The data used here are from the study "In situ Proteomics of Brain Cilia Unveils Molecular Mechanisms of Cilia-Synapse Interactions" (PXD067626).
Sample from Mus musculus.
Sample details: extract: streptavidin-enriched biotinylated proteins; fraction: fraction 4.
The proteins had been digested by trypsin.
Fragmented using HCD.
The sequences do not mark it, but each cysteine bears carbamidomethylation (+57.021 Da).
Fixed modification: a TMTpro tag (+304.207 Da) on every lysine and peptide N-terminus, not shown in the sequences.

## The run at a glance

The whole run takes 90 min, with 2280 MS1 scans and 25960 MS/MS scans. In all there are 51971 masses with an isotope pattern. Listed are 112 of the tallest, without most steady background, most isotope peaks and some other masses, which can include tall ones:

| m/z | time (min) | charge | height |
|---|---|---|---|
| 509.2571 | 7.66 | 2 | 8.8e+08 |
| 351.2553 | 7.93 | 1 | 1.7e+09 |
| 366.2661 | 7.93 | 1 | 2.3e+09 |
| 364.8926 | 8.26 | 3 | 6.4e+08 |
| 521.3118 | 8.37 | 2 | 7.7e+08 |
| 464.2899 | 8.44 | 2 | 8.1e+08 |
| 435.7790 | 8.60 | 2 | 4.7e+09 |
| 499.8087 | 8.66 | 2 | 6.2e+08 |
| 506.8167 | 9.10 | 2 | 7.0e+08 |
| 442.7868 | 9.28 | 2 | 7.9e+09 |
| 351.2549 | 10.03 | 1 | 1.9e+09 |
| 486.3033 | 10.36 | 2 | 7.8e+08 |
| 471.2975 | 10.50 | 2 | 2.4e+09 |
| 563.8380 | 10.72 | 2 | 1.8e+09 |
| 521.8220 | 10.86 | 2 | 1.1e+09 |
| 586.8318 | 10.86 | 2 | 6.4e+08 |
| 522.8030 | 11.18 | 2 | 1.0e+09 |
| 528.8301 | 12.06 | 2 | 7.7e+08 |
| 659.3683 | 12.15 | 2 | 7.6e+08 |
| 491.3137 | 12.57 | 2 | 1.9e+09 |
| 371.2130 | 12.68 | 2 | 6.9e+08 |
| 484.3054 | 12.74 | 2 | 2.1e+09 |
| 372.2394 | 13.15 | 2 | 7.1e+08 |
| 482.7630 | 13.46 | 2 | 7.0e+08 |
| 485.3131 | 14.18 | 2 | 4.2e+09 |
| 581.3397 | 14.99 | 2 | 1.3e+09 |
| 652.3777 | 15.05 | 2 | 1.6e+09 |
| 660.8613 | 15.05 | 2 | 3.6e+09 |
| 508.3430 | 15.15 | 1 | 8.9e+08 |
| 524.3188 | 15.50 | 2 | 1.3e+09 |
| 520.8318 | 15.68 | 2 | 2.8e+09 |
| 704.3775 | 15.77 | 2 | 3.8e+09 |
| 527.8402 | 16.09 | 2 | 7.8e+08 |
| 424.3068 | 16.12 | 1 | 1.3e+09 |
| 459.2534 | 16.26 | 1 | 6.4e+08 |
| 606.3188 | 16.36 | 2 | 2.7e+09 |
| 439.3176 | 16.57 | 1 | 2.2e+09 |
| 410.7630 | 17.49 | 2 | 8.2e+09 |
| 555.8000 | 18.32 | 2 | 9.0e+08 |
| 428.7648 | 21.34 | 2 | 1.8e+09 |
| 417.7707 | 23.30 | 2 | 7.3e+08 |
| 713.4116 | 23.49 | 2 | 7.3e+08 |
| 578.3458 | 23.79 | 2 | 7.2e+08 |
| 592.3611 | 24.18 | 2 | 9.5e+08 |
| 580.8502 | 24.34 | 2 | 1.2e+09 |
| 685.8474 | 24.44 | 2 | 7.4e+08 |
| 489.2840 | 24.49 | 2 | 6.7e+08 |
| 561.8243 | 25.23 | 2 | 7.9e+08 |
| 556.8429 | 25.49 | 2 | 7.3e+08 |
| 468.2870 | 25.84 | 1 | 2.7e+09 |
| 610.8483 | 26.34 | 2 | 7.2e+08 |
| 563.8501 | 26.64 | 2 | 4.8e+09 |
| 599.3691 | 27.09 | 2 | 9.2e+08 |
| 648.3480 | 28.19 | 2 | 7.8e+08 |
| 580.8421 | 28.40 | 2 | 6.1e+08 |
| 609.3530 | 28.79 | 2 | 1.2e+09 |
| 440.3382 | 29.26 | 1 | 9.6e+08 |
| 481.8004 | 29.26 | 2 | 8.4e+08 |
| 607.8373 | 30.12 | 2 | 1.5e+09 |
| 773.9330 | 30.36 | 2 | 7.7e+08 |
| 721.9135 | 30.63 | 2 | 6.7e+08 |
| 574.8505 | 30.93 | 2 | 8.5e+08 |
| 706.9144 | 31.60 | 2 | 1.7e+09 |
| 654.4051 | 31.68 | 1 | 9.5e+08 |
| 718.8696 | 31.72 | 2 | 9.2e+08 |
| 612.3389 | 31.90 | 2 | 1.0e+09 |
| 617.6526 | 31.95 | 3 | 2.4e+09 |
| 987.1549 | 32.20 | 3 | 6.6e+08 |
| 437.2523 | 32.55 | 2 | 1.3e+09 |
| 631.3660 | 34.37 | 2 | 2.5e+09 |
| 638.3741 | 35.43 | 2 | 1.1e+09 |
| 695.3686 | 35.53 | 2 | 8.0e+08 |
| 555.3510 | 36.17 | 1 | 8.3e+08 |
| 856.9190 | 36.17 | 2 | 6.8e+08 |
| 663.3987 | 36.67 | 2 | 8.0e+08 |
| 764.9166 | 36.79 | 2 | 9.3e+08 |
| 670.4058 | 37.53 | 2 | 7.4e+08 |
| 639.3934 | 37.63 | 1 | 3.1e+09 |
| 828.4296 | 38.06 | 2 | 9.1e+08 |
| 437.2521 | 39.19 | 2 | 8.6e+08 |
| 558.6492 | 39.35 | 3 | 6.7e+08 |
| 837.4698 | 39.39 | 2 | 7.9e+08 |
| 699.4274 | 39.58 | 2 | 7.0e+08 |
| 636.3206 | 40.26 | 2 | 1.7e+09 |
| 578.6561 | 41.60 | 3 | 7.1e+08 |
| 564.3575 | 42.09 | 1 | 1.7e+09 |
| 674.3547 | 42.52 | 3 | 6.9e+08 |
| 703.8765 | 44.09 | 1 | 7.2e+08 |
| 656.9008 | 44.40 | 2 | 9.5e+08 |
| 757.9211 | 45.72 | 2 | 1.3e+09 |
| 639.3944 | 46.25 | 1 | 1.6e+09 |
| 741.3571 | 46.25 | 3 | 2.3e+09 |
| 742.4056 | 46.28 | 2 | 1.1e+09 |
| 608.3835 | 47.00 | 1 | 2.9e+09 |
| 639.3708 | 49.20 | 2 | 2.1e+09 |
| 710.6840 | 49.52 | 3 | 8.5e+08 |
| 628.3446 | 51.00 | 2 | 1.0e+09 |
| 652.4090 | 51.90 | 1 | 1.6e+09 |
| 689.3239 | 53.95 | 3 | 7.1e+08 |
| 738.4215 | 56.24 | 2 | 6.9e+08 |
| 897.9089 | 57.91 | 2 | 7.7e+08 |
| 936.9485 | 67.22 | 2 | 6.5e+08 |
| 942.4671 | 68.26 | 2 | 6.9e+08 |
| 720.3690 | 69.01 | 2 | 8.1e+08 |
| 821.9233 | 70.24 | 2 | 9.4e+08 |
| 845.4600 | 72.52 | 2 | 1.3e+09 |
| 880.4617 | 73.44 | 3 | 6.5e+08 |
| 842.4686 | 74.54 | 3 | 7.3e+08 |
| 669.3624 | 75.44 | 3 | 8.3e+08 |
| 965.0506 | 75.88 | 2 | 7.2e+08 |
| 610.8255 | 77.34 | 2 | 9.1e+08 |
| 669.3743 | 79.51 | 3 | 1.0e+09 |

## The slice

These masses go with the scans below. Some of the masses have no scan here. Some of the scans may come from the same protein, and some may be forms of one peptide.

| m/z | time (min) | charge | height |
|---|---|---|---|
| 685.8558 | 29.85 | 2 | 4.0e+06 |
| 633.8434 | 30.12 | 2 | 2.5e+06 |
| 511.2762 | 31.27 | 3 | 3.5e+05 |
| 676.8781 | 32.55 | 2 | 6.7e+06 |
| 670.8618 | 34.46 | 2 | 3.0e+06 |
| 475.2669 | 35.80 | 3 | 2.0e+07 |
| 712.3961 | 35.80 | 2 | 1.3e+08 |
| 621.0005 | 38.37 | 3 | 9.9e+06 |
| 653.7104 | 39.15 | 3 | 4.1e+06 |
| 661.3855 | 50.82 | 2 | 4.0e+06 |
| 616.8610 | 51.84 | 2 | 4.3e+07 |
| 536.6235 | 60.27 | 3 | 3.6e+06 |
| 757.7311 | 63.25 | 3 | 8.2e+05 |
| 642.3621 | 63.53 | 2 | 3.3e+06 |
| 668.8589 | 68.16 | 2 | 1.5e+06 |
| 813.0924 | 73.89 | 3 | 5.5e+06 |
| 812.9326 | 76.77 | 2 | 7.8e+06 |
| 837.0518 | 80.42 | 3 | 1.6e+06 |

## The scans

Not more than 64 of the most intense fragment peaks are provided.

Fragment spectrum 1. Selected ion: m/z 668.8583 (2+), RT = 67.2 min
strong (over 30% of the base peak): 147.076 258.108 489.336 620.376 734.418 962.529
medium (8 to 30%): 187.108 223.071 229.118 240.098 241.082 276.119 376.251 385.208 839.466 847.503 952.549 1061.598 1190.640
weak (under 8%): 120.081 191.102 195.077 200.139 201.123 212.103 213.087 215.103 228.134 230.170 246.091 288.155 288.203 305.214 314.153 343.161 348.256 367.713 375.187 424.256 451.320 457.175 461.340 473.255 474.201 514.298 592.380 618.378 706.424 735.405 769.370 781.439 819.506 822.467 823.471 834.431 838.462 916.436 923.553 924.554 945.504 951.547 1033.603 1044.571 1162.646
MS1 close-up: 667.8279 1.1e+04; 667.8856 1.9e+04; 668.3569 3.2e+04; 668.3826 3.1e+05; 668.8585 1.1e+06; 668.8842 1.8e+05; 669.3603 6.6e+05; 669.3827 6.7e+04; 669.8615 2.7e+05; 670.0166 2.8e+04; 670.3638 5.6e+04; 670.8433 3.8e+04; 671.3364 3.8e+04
Fragment annotation: y1 (147.076), y2 (276.119), y3 (375.187), b1 (376.251), b2 (489.336), b3 (620.376), b4 (734.418), b5 (847.503), b6 (962.529), b7 (1061.598), b8 (1190.640), y2-H2O (258.108), b6-NH3 (945.504), b7-NH3 (1044.571), a1 (348.256), a2 (461.340), a3 (592.380), a4 (706.424), a5 (819.506), a7 (1033.603), a8 (1162.646), internal DV-CO (187.108), internal NL-CO (200.139), internal LD-CO (201.123), internal DV (215.103), internal NL (228.134), internal LD (229.118), internal MN (246.091), internal NLD (343.161), internal MNLD (474.201), whole tag (305.214)
Proposed sequence: AIMNLDVEQ 99%

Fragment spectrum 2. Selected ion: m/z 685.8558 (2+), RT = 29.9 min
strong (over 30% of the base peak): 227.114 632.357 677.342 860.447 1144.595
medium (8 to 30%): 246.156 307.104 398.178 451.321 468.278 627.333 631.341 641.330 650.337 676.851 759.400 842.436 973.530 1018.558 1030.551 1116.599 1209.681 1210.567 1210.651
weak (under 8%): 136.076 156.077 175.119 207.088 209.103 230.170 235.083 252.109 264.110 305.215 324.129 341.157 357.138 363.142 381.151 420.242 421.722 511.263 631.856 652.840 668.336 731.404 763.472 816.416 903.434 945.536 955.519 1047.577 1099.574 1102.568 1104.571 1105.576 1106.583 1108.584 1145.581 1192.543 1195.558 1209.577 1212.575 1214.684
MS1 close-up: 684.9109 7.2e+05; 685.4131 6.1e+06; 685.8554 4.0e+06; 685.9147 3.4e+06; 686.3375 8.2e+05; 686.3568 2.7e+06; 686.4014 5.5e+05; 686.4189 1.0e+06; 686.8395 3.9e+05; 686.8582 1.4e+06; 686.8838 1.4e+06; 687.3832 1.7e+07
Fragment annotation: y2 (227.114), y3 (341.157), y4 (398.178), y5 (511.263), y8 (903.434), b1 (468.278), b2 (631.341), b3 (759.400), b4 (860.447), b5 (973.530), b6 (1030.551), b7 (1144.595), b8^2 (641.330), y2-H2O (209.103), y3-NH3 (324.129), y4-NH3 (381.151), b4-H2O (842.436), b5-H2O (955.519), a3 (731.404), a5 (945.536), a7 (1116.599), p-H2O^2 (676.851), p-NH3^2 (677.342), internal NH (252.109), immonium Y (136.076), whole tag (305.215)
Proposed sequence: YYQTIGNHA 99%

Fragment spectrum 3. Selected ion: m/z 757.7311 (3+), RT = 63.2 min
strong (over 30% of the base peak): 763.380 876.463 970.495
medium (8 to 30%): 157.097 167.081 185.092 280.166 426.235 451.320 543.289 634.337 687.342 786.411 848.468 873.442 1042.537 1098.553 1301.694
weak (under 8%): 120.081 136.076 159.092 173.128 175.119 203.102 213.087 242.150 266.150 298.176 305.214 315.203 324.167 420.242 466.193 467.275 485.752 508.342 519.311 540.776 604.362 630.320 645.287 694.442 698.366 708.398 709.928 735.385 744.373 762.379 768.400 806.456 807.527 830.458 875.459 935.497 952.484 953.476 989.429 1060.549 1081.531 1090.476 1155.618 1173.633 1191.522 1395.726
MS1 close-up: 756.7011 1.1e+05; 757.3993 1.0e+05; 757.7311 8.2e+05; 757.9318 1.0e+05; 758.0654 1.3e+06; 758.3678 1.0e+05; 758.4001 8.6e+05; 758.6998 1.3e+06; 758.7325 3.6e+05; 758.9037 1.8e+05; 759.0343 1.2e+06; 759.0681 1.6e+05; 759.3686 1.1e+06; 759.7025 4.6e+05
Fragment annotation: y2 (203.102), y5 (543.289), y6 (630.320), y7 (687.342), y8 (786.411), y9 (873.442), y10 (970.495), y10^2 (485.752), y11 (1098.553), y14 (1395.726), y14^2 (698.366), b1 (420.242), b2 (519.311), b3 (634.337), b4 (763.380), b5 (876.463), b7 (1060.549), b8 (1173.633), b9 (1301.694), y2-H2O (185.092), y8-H2O (768.400), y10-H2O (952.484), y10-NH3 (953.476), y11-NH3 (1081.531), y11-H2O^2 (540.776), b7-H2O (1042.537), b8-H2O (1155.618), a4 (735.385), a5 (848.468), internal VG (157.097), internal LQ (242.150), internal LPS-H2O (280.166), internal LPS (298.176), internal PSLQ (426.235), whole tag (305.214)
Proposed sequence: DVDELPSLQPSVGSPSRPS 99%

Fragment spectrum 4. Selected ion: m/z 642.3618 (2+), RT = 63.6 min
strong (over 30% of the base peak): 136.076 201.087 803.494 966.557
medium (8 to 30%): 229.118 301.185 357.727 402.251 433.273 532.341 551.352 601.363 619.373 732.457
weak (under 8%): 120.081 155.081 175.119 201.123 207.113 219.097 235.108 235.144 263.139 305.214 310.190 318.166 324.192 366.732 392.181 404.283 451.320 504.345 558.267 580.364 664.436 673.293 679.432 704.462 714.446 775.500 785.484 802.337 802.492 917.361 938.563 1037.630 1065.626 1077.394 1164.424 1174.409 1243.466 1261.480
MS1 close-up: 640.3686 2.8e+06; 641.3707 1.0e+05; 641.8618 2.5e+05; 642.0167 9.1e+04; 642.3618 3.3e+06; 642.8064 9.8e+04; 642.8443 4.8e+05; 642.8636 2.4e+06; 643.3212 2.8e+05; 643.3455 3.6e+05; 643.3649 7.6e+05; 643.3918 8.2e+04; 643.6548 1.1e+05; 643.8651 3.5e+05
Fragment annotation: y2 (219.097), y3 (318.166), b1 (433.273), b2 (532.341), b3 (619.373), b4 (732.457), b5 (803.494), b6 (966.557), b7 (1065.626), y2-H2O (201.087), b3-H2O (601.363), b4-H2O (714.446), b5-H2O (785.484), a2 (504.345), a4 (704.462), a5 (775.500), a6 (938.563), a7 (1037.630), internal SL (201.123), internal AY-CO (207.113), internal VE (229.118), internal AY (235.108), internal YV-CO (235.144), internal YV (263.139), internal YVE (392.181), immonium Y (136.076), whole tag (305.214)
Proposed sequence: QVSLAYVEA 99%

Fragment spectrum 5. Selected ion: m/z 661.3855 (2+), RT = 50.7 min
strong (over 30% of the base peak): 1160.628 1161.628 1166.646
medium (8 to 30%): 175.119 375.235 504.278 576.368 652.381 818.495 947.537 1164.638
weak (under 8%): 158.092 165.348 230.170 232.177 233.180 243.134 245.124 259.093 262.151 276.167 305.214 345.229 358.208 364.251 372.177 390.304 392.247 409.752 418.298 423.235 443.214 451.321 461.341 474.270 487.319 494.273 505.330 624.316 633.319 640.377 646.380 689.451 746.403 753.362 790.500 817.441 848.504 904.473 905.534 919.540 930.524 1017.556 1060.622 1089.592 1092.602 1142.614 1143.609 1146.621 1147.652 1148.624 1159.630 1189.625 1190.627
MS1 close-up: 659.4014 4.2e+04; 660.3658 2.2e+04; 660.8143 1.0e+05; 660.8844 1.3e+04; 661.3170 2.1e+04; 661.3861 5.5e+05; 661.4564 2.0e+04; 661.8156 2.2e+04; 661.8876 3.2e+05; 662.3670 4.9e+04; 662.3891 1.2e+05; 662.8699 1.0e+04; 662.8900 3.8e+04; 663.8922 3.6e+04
Fragment annotation: y1 (175.119), y2 (262.151), y3 (375.235), y4 (504.278), y5 (633.319), y6 (746.403), y7 (817.441), y8 (930.524), b1 (392.247), b2 (505.330), b3 (576.368), b4 (689.451), b5 (818.495), b6 (947.537), b7 (1060.622), b8 (1147.652), y1-NH3 (158.092), y2-NH3 (245.124), y3-NH3 (358.208), b2-H2O (487.319), a1 (364.251), a5 (790.500), a6 (919.540), p-H2O^2 (652.381), internal LEE (372.177), internal ALEE (443.214), whole tag (305.214)
Proposed sequence: SIALEEISR 99%

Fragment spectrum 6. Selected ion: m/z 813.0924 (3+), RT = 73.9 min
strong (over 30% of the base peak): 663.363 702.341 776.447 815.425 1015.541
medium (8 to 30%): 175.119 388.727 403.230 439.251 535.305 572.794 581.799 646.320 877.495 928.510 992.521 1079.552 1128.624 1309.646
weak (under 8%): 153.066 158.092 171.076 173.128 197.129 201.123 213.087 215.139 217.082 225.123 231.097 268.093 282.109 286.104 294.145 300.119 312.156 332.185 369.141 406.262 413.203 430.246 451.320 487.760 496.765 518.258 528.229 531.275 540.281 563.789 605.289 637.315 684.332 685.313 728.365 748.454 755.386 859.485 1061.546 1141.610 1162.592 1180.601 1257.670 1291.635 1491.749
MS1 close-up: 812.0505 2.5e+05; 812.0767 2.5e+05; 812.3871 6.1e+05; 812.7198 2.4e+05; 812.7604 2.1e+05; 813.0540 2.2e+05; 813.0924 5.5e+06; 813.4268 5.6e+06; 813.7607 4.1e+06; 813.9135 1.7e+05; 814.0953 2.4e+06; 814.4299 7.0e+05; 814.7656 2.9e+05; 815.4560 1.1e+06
Fragment annotation: y1 (175.119), y3 (403.230), y4 (518.258), y5 (605.289), y6 (702.341), y7 (815.425), y8 (928.510), y9 (1015.541), y10 (1128.624), y11 (1257.670), b1 (406.262), b2 (535.305), b3 (663.363), b4 (776.447), b5 (877.495), b6 (992.521), b7 (1079.552), b8 (1180.601), b9 (1309.646), y1-NH3 (158.092), y5-H2O^2 (294.145), y6-H2O (684.332), y6-NH3 (685.313), b5-H2O (859.485), b7-H2O (1061.546), b8-H2O (1162.592), b9-H2O (1291.635), b11-H2O (1491.749), a4 (748.454), internal IS-CO (173.128), internal LT-H2O (197.129), internal IS (201.123), internal TE-H2O (213.087), internal LT (215.139), internal TD (217.082), internal TE (231.097), internal PSD-H2O (282.109), internal PSD (300.119), internal LPSD (413.203), internal PSDID (528.229)
Proposed sequence: TEQLTDSTEISLLPSDIDR 99%

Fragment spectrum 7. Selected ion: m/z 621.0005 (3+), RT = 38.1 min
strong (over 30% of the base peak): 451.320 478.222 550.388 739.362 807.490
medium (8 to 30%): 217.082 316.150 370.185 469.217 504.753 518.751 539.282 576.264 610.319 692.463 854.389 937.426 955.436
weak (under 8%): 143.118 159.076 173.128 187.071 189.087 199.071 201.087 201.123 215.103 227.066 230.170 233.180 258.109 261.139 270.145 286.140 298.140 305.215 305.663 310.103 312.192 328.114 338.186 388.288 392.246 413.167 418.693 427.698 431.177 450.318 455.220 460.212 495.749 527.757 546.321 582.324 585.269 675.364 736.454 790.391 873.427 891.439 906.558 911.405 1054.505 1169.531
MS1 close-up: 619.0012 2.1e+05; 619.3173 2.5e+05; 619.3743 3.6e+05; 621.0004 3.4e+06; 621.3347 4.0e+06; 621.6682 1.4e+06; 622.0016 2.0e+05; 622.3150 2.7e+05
Fragment annotation: y1 (451.320), y2 (550.388), y4 (692.463), y5 (807.490), y6 (906.558), b1 (392.246), b2 (539.282), b3 (610.319), b4 (739.362), b5 (854.389), b6 (955.436), b7 (1054.505), b8 (1169.531), b3-CH4SO (546.321), b4-CH4SO (675.364), b5-CH4SO (790.391), b6-CH4SO (891.439), b6-H2O (937.426), a3 (582.324), internal DA-CO (159.076), internal TV-CO (173.128), internal DA (187.071), internal DT-CO (189.087), internal DT-H2O (199.071), internal AE (201.087), internal TV (201.123), internal VD (215.103), internal DT (217.082), internal DAA (258.109), internal VDA (286.140), internal DTV-H2O (298.140), internal DTV (316.150), internal DTVD (431.177), whole tag (305.215)
Proposed sequence: SM(+15.99)AEDTVDAAVK 99%

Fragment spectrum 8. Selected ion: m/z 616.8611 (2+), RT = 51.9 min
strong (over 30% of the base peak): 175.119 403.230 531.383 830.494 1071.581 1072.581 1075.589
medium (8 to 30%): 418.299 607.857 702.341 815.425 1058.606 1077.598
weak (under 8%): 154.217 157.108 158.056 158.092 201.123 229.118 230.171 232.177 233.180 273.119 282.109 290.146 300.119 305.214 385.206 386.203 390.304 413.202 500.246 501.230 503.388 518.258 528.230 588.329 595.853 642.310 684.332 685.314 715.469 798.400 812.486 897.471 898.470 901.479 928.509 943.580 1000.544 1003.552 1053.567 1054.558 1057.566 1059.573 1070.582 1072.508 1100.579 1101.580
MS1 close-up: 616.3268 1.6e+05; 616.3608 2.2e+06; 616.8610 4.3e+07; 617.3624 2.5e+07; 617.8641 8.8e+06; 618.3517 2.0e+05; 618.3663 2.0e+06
Relative to scan 6, the neutral mass is about 1204.55 Da lighter. Recurring here: that scan's y1, y3, y4, y6 and y7.
Fragment annotation: y1 (175.119), y2 (290.146), y3 (403.230), y4 (518.258), y6 (702.341), y7 (815.425), b1 (418.299), b2 (531.383), b4 (715.469), b5 (830.494), b6 (943.580), b7 (1058.606), y1-H2O (157.108), y1-NH3 (158.092), y2-NH3 (273.119), y3-NH3 (386.203), y4-H2O (500.246), y4-NH3 (501.230), y6-H2O (684.332), y6-NH3 (685.314), y7-NH3 (798.400), b5-H2O (812.486), a1 (390.304), a2 (503.388), p-H2O^2 (607.857), internal DI-CO (201.123), internal DI (229.118), internal PSD-H2O (282.109), internal PSD (300.119), internal LPSD (413.202), internal PSDID (528.230), whole tag (305.214)
Proposed sequence: LLPSDIDR 99%

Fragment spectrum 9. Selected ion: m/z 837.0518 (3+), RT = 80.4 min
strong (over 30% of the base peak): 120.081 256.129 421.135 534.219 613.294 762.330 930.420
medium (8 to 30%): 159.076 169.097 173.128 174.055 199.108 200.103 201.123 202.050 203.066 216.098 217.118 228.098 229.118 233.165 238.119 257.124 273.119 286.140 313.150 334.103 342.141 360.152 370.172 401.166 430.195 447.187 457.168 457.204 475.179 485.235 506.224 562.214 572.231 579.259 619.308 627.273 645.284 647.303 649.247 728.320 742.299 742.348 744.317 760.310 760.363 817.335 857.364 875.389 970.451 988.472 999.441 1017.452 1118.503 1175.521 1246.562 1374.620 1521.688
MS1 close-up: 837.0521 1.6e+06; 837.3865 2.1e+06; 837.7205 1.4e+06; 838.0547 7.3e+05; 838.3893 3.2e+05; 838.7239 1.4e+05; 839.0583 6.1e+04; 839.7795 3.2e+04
Fragment annotation: no ion series assigned
Proposed sequence: no peptide assigned

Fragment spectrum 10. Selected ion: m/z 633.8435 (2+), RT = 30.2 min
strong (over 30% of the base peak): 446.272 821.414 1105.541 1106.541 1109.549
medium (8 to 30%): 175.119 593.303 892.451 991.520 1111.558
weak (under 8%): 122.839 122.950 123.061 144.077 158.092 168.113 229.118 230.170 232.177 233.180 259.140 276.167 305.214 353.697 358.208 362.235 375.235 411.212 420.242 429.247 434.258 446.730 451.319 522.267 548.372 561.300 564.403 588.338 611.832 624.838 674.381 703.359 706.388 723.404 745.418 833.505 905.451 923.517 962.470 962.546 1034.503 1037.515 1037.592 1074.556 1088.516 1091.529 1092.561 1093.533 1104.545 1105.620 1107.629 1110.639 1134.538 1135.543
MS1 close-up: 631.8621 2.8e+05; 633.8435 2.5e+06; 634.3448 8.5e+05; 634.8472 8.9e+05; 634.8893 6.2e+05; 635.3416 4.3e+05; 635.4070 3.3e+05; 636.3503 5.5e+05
Fragment annotation: y1 (175.119), y2 (276.167), y3 (375.235), y4 (446.272), y5 (561.300), y6 (674.381), y7 (745.418), y8 (905.451), b1 (362.235), b2 (522.267), b3 (593.303), b4 (706.388), b5 (821.414), b6 (892.451), b7 (991.520), b8 (1092.561), y1-NH3 (158.092), y2-NH3 (259.140), y3-NH3 (358.208), y4-NH3 (429.247), b8-H2O (1074.556), p-H2O^2 (624.838), whole tag (305.214)
Proposed sequence: GCALDAVTR 99%

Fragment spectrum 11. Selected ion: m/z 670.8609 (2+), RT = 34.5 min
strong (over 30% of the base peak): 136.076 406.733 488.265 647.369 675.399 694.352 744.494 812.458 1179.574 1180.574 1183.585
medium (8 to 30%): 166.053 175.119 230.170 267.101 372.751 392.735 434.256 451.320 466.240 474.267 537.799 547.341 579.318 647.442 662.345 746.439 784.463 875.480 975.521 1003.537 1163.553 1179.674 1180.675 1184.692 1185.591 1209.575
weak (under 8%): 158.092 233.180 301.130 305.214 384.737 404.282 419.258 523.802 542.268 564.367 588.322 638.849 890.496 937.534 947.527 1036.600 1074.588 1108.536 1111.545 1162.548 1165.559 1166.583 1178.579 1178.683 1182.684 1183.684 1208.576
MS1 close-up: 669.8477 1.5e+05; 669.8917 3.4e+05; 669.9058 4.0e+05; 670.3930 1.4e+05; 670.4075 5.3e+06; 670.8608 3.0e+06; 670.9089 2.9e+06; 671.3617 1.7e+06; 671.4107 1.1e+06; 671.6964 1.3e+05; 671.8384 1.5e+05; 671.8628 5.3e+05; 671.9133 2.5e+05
Fragment annotation: y1 (175.119), y3 (466.240), y5 (694.352), b1 (419.258), b3 (647.369), b4 (746.439), b5 (875.480), b6 (1003.537), y1-NH3 (158.092), p-NH3^2 (662.345), immonium Y (136.076), whole tag (305.214)
Proposed sequence: NLDVEQYR 99%

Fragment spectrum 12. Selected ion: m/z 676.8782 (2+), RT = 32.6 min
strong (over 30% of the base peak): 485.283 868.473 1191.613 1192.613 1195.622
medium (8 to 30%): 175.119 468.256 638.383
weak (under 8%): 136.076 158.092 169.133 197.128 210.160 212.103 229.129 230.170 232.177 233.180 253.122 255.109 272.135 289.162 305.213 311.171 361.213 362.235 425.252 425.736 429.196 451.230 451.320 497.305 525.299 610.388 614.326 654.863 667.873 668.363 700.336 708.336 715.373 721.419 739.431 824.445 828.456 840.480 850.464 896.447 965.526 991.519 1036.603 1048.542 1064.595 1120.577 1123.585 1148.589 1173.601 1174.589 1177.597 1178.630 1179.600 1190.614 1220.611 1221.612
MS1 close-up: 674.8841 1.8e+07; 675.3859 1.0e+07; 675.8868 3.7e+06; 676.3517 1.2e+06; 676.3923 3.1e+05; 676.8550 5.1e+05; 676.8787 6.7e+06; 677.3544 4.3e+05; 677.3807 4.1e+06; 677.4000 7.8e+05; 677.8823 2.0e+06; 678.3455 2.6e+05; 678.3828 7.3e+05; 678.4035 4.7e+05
Fragment annotation: y1 (175.119), y2 (289.162), y4 (485.283), y5 (614.326), y6 (715.373), y7 (828.456), y8 (991.519), b1 (362.235), b2 (525.299), b3 (638.383), b4 (739.431), b5 (868.473), b6 (965.526), b7 (1064.595), b8 (1178.630), y1-NH3 (158.092), y2-NH3 (272.135), y4-NH3 (468.256), b4-H2O (721.419), b5-H2O (850.464), a2 (497.305), a3 (610.388), a5 (840.480), a7 (1036.603), p-H2O^2 (667.873), p-NH3^2 (668.363), internal PV-CO (169.133), internal PV (197.128), internal PVN (311.171), immonium Y (136.076), whole tag (305.213)
Proposed sequence: GYLTEPVNR 99%

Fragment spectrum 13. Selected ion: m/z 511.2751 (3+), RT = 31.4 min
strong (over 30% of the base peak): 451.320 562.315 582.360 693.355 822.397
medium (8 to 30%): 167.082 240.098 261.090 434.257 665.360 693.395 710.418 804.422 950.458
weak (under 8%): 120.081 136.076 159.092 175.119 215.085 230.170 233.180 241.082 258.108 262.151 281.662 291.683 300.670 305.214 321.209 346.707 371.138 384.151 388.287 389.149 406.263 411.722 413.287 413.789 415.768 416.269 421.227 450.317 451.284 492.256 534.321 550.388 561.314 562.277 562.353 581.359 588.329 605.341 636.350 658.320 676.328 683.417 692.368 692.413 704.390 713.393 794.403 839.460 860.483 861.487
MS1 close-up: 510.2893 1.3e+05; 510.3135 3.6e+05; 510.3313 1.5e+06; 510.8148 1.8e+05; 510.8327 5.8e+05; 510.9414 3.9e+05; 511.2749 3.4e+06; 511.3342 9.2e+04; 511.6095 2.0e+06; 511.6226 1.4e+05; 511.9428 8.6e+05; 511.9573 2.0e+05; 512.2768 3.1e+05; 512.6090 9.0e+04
Fragment annotation: y1 (451.320), y2 (582.360), y2^2 (291.683), y3 (710.418), y4 (839.460), b1 (434.257), b2 (562.315), b3 (693.355), b4 (822.397), b5 (950.458), y3-H2O (692.413), y3-NH3 (693.395), y4-NH3^2 (411.722), b3-NH3 (676.328), a1 (406.263), a2 (534.321), a3 (665.360), a4 (794.403), internal EQ-H2O (240.098), internal EQ (258.108), internal ME (261.090), internal QME-H2O (371.138), internal QME (389.149), whole tag (305.214)
Proposed sequence: EQMEQMK 99%

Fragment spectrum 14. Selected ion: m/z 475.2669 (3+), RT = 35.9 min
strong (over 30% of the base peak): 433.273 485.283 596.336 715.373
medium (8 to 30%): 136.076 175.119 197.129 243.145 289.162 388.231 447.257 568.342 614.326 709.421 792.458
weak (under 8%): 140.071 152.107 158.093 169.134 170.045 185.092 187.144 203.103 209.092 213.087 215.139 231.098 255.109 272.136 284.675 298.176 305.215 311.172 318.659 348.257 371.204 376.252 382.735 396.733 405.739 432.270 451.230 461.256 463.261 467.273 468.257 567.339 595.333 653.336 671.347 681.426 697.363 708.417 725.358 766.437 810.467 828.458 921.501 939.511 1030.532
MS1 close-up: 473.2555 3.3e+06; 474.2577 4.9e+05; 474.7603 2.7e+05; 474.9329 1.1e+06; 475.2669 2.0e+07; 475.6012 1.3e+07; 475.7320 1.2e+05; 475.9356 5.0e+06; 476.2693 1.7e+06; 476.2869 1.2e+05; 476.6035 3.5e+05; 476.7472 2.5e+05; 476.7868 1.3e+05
Compared with scan 12, the neutral mass is about 71.04 Da heavier. Shared peaks include that scan's y1, y2, y4, y5, y6 and y7. Shifted by that mass: scan 12's b1 to 433.273 (b2 here), b2 to 596.336 (b3 here), b3 to 709.421 (b4 here), b4 to 810.467 (b5 here), b5 to 939.511 (b6 here).
Fragment annotation: y1 (175.119), y2 (289.162), y3 (388.231), y4 (485.283), y4^2 (243.145), y5 (614.326), y6 (715.373), y7 (828.458), b1 (376.252), b2 (433.273), b3 (596.336), b4 (709.421), b5 (810.467), b6 (939.511), y1-NH3 (158.093), y2-NH3 (272.136), y3-NH3 (371.204), y4-H2O (467.273), y4-NH3 (468.257), y6-H2O (697.363), y9-H2O (1030.532), b5-H2O (792.458), b6-H2O (921.501), a1 (348.257), a3 (568.342), a4 (681.426), internal PV-CO (169.134), internal LT-CO (187.144), internal PV (197.129), internal TE-CO (203.103), internal TE-H2O (213.087), internal LT (215.139), internal TE (231.098), internal PVN (311.172), immonium Y (136.076), whole tag (305.215)
Proposed sequence: AGYLTEPVNR 99%

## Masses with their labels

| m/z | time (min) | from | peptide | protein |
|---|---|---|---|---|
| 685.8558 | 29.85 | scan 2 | YYQTIGNHA | Psmd13 |
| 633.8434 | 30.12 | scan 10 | GCALDAVTR | Gpd2 |
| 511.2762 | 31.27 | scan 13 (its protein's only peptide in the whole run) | EQMEQMK | Fam50a (rests on one peptide) |
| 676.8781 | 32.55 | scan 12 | GYLTEPVNR | Gpd2 |
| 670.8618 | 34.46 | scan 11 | NLDVEQYR | Gpd2 |
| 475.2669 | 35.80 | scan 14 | AGYLTEPVNR | Gpd2 |
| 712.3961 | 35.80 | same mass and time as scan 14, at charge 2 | AGYLTEPVNR | Gpd2 |
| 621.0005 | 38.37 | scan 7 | SM(+15.99)AEDTVDAAVK | Gpd2 |
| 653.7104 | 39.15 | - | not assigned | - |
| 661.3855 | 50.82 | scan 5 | SIALEEISR | Acads |
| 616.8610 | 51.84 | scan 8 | LLPSDIDR | Gpd2 |
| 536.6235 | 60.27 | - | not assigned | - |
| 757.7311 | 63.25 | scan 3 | DVDELPSLQPSVGSPSRPS | Strn |
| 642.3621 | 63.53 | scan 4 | QVSLAYVEA | Gpd2 |
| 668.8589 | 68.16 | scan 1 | AIMNLDVEQ | Gpd2 |
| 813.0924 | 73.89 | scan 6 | TEQLTDSTEISLLPSDIDR | Gpd2 |
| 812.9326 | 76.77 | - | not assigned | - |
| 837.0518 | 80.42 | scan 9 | not assigned | - |

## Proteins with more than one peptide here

- Scans 1, 4, 6, 7, 8, 10, 11, 12 and 14: 9 peptides of Glycerol-3-phosphate dehydrogenase, mitochondrial (Gpd2, Q64521). These scans cover residues 34-52, 83-91, 125-135, 442-453 and 609-627 of its 727 residues.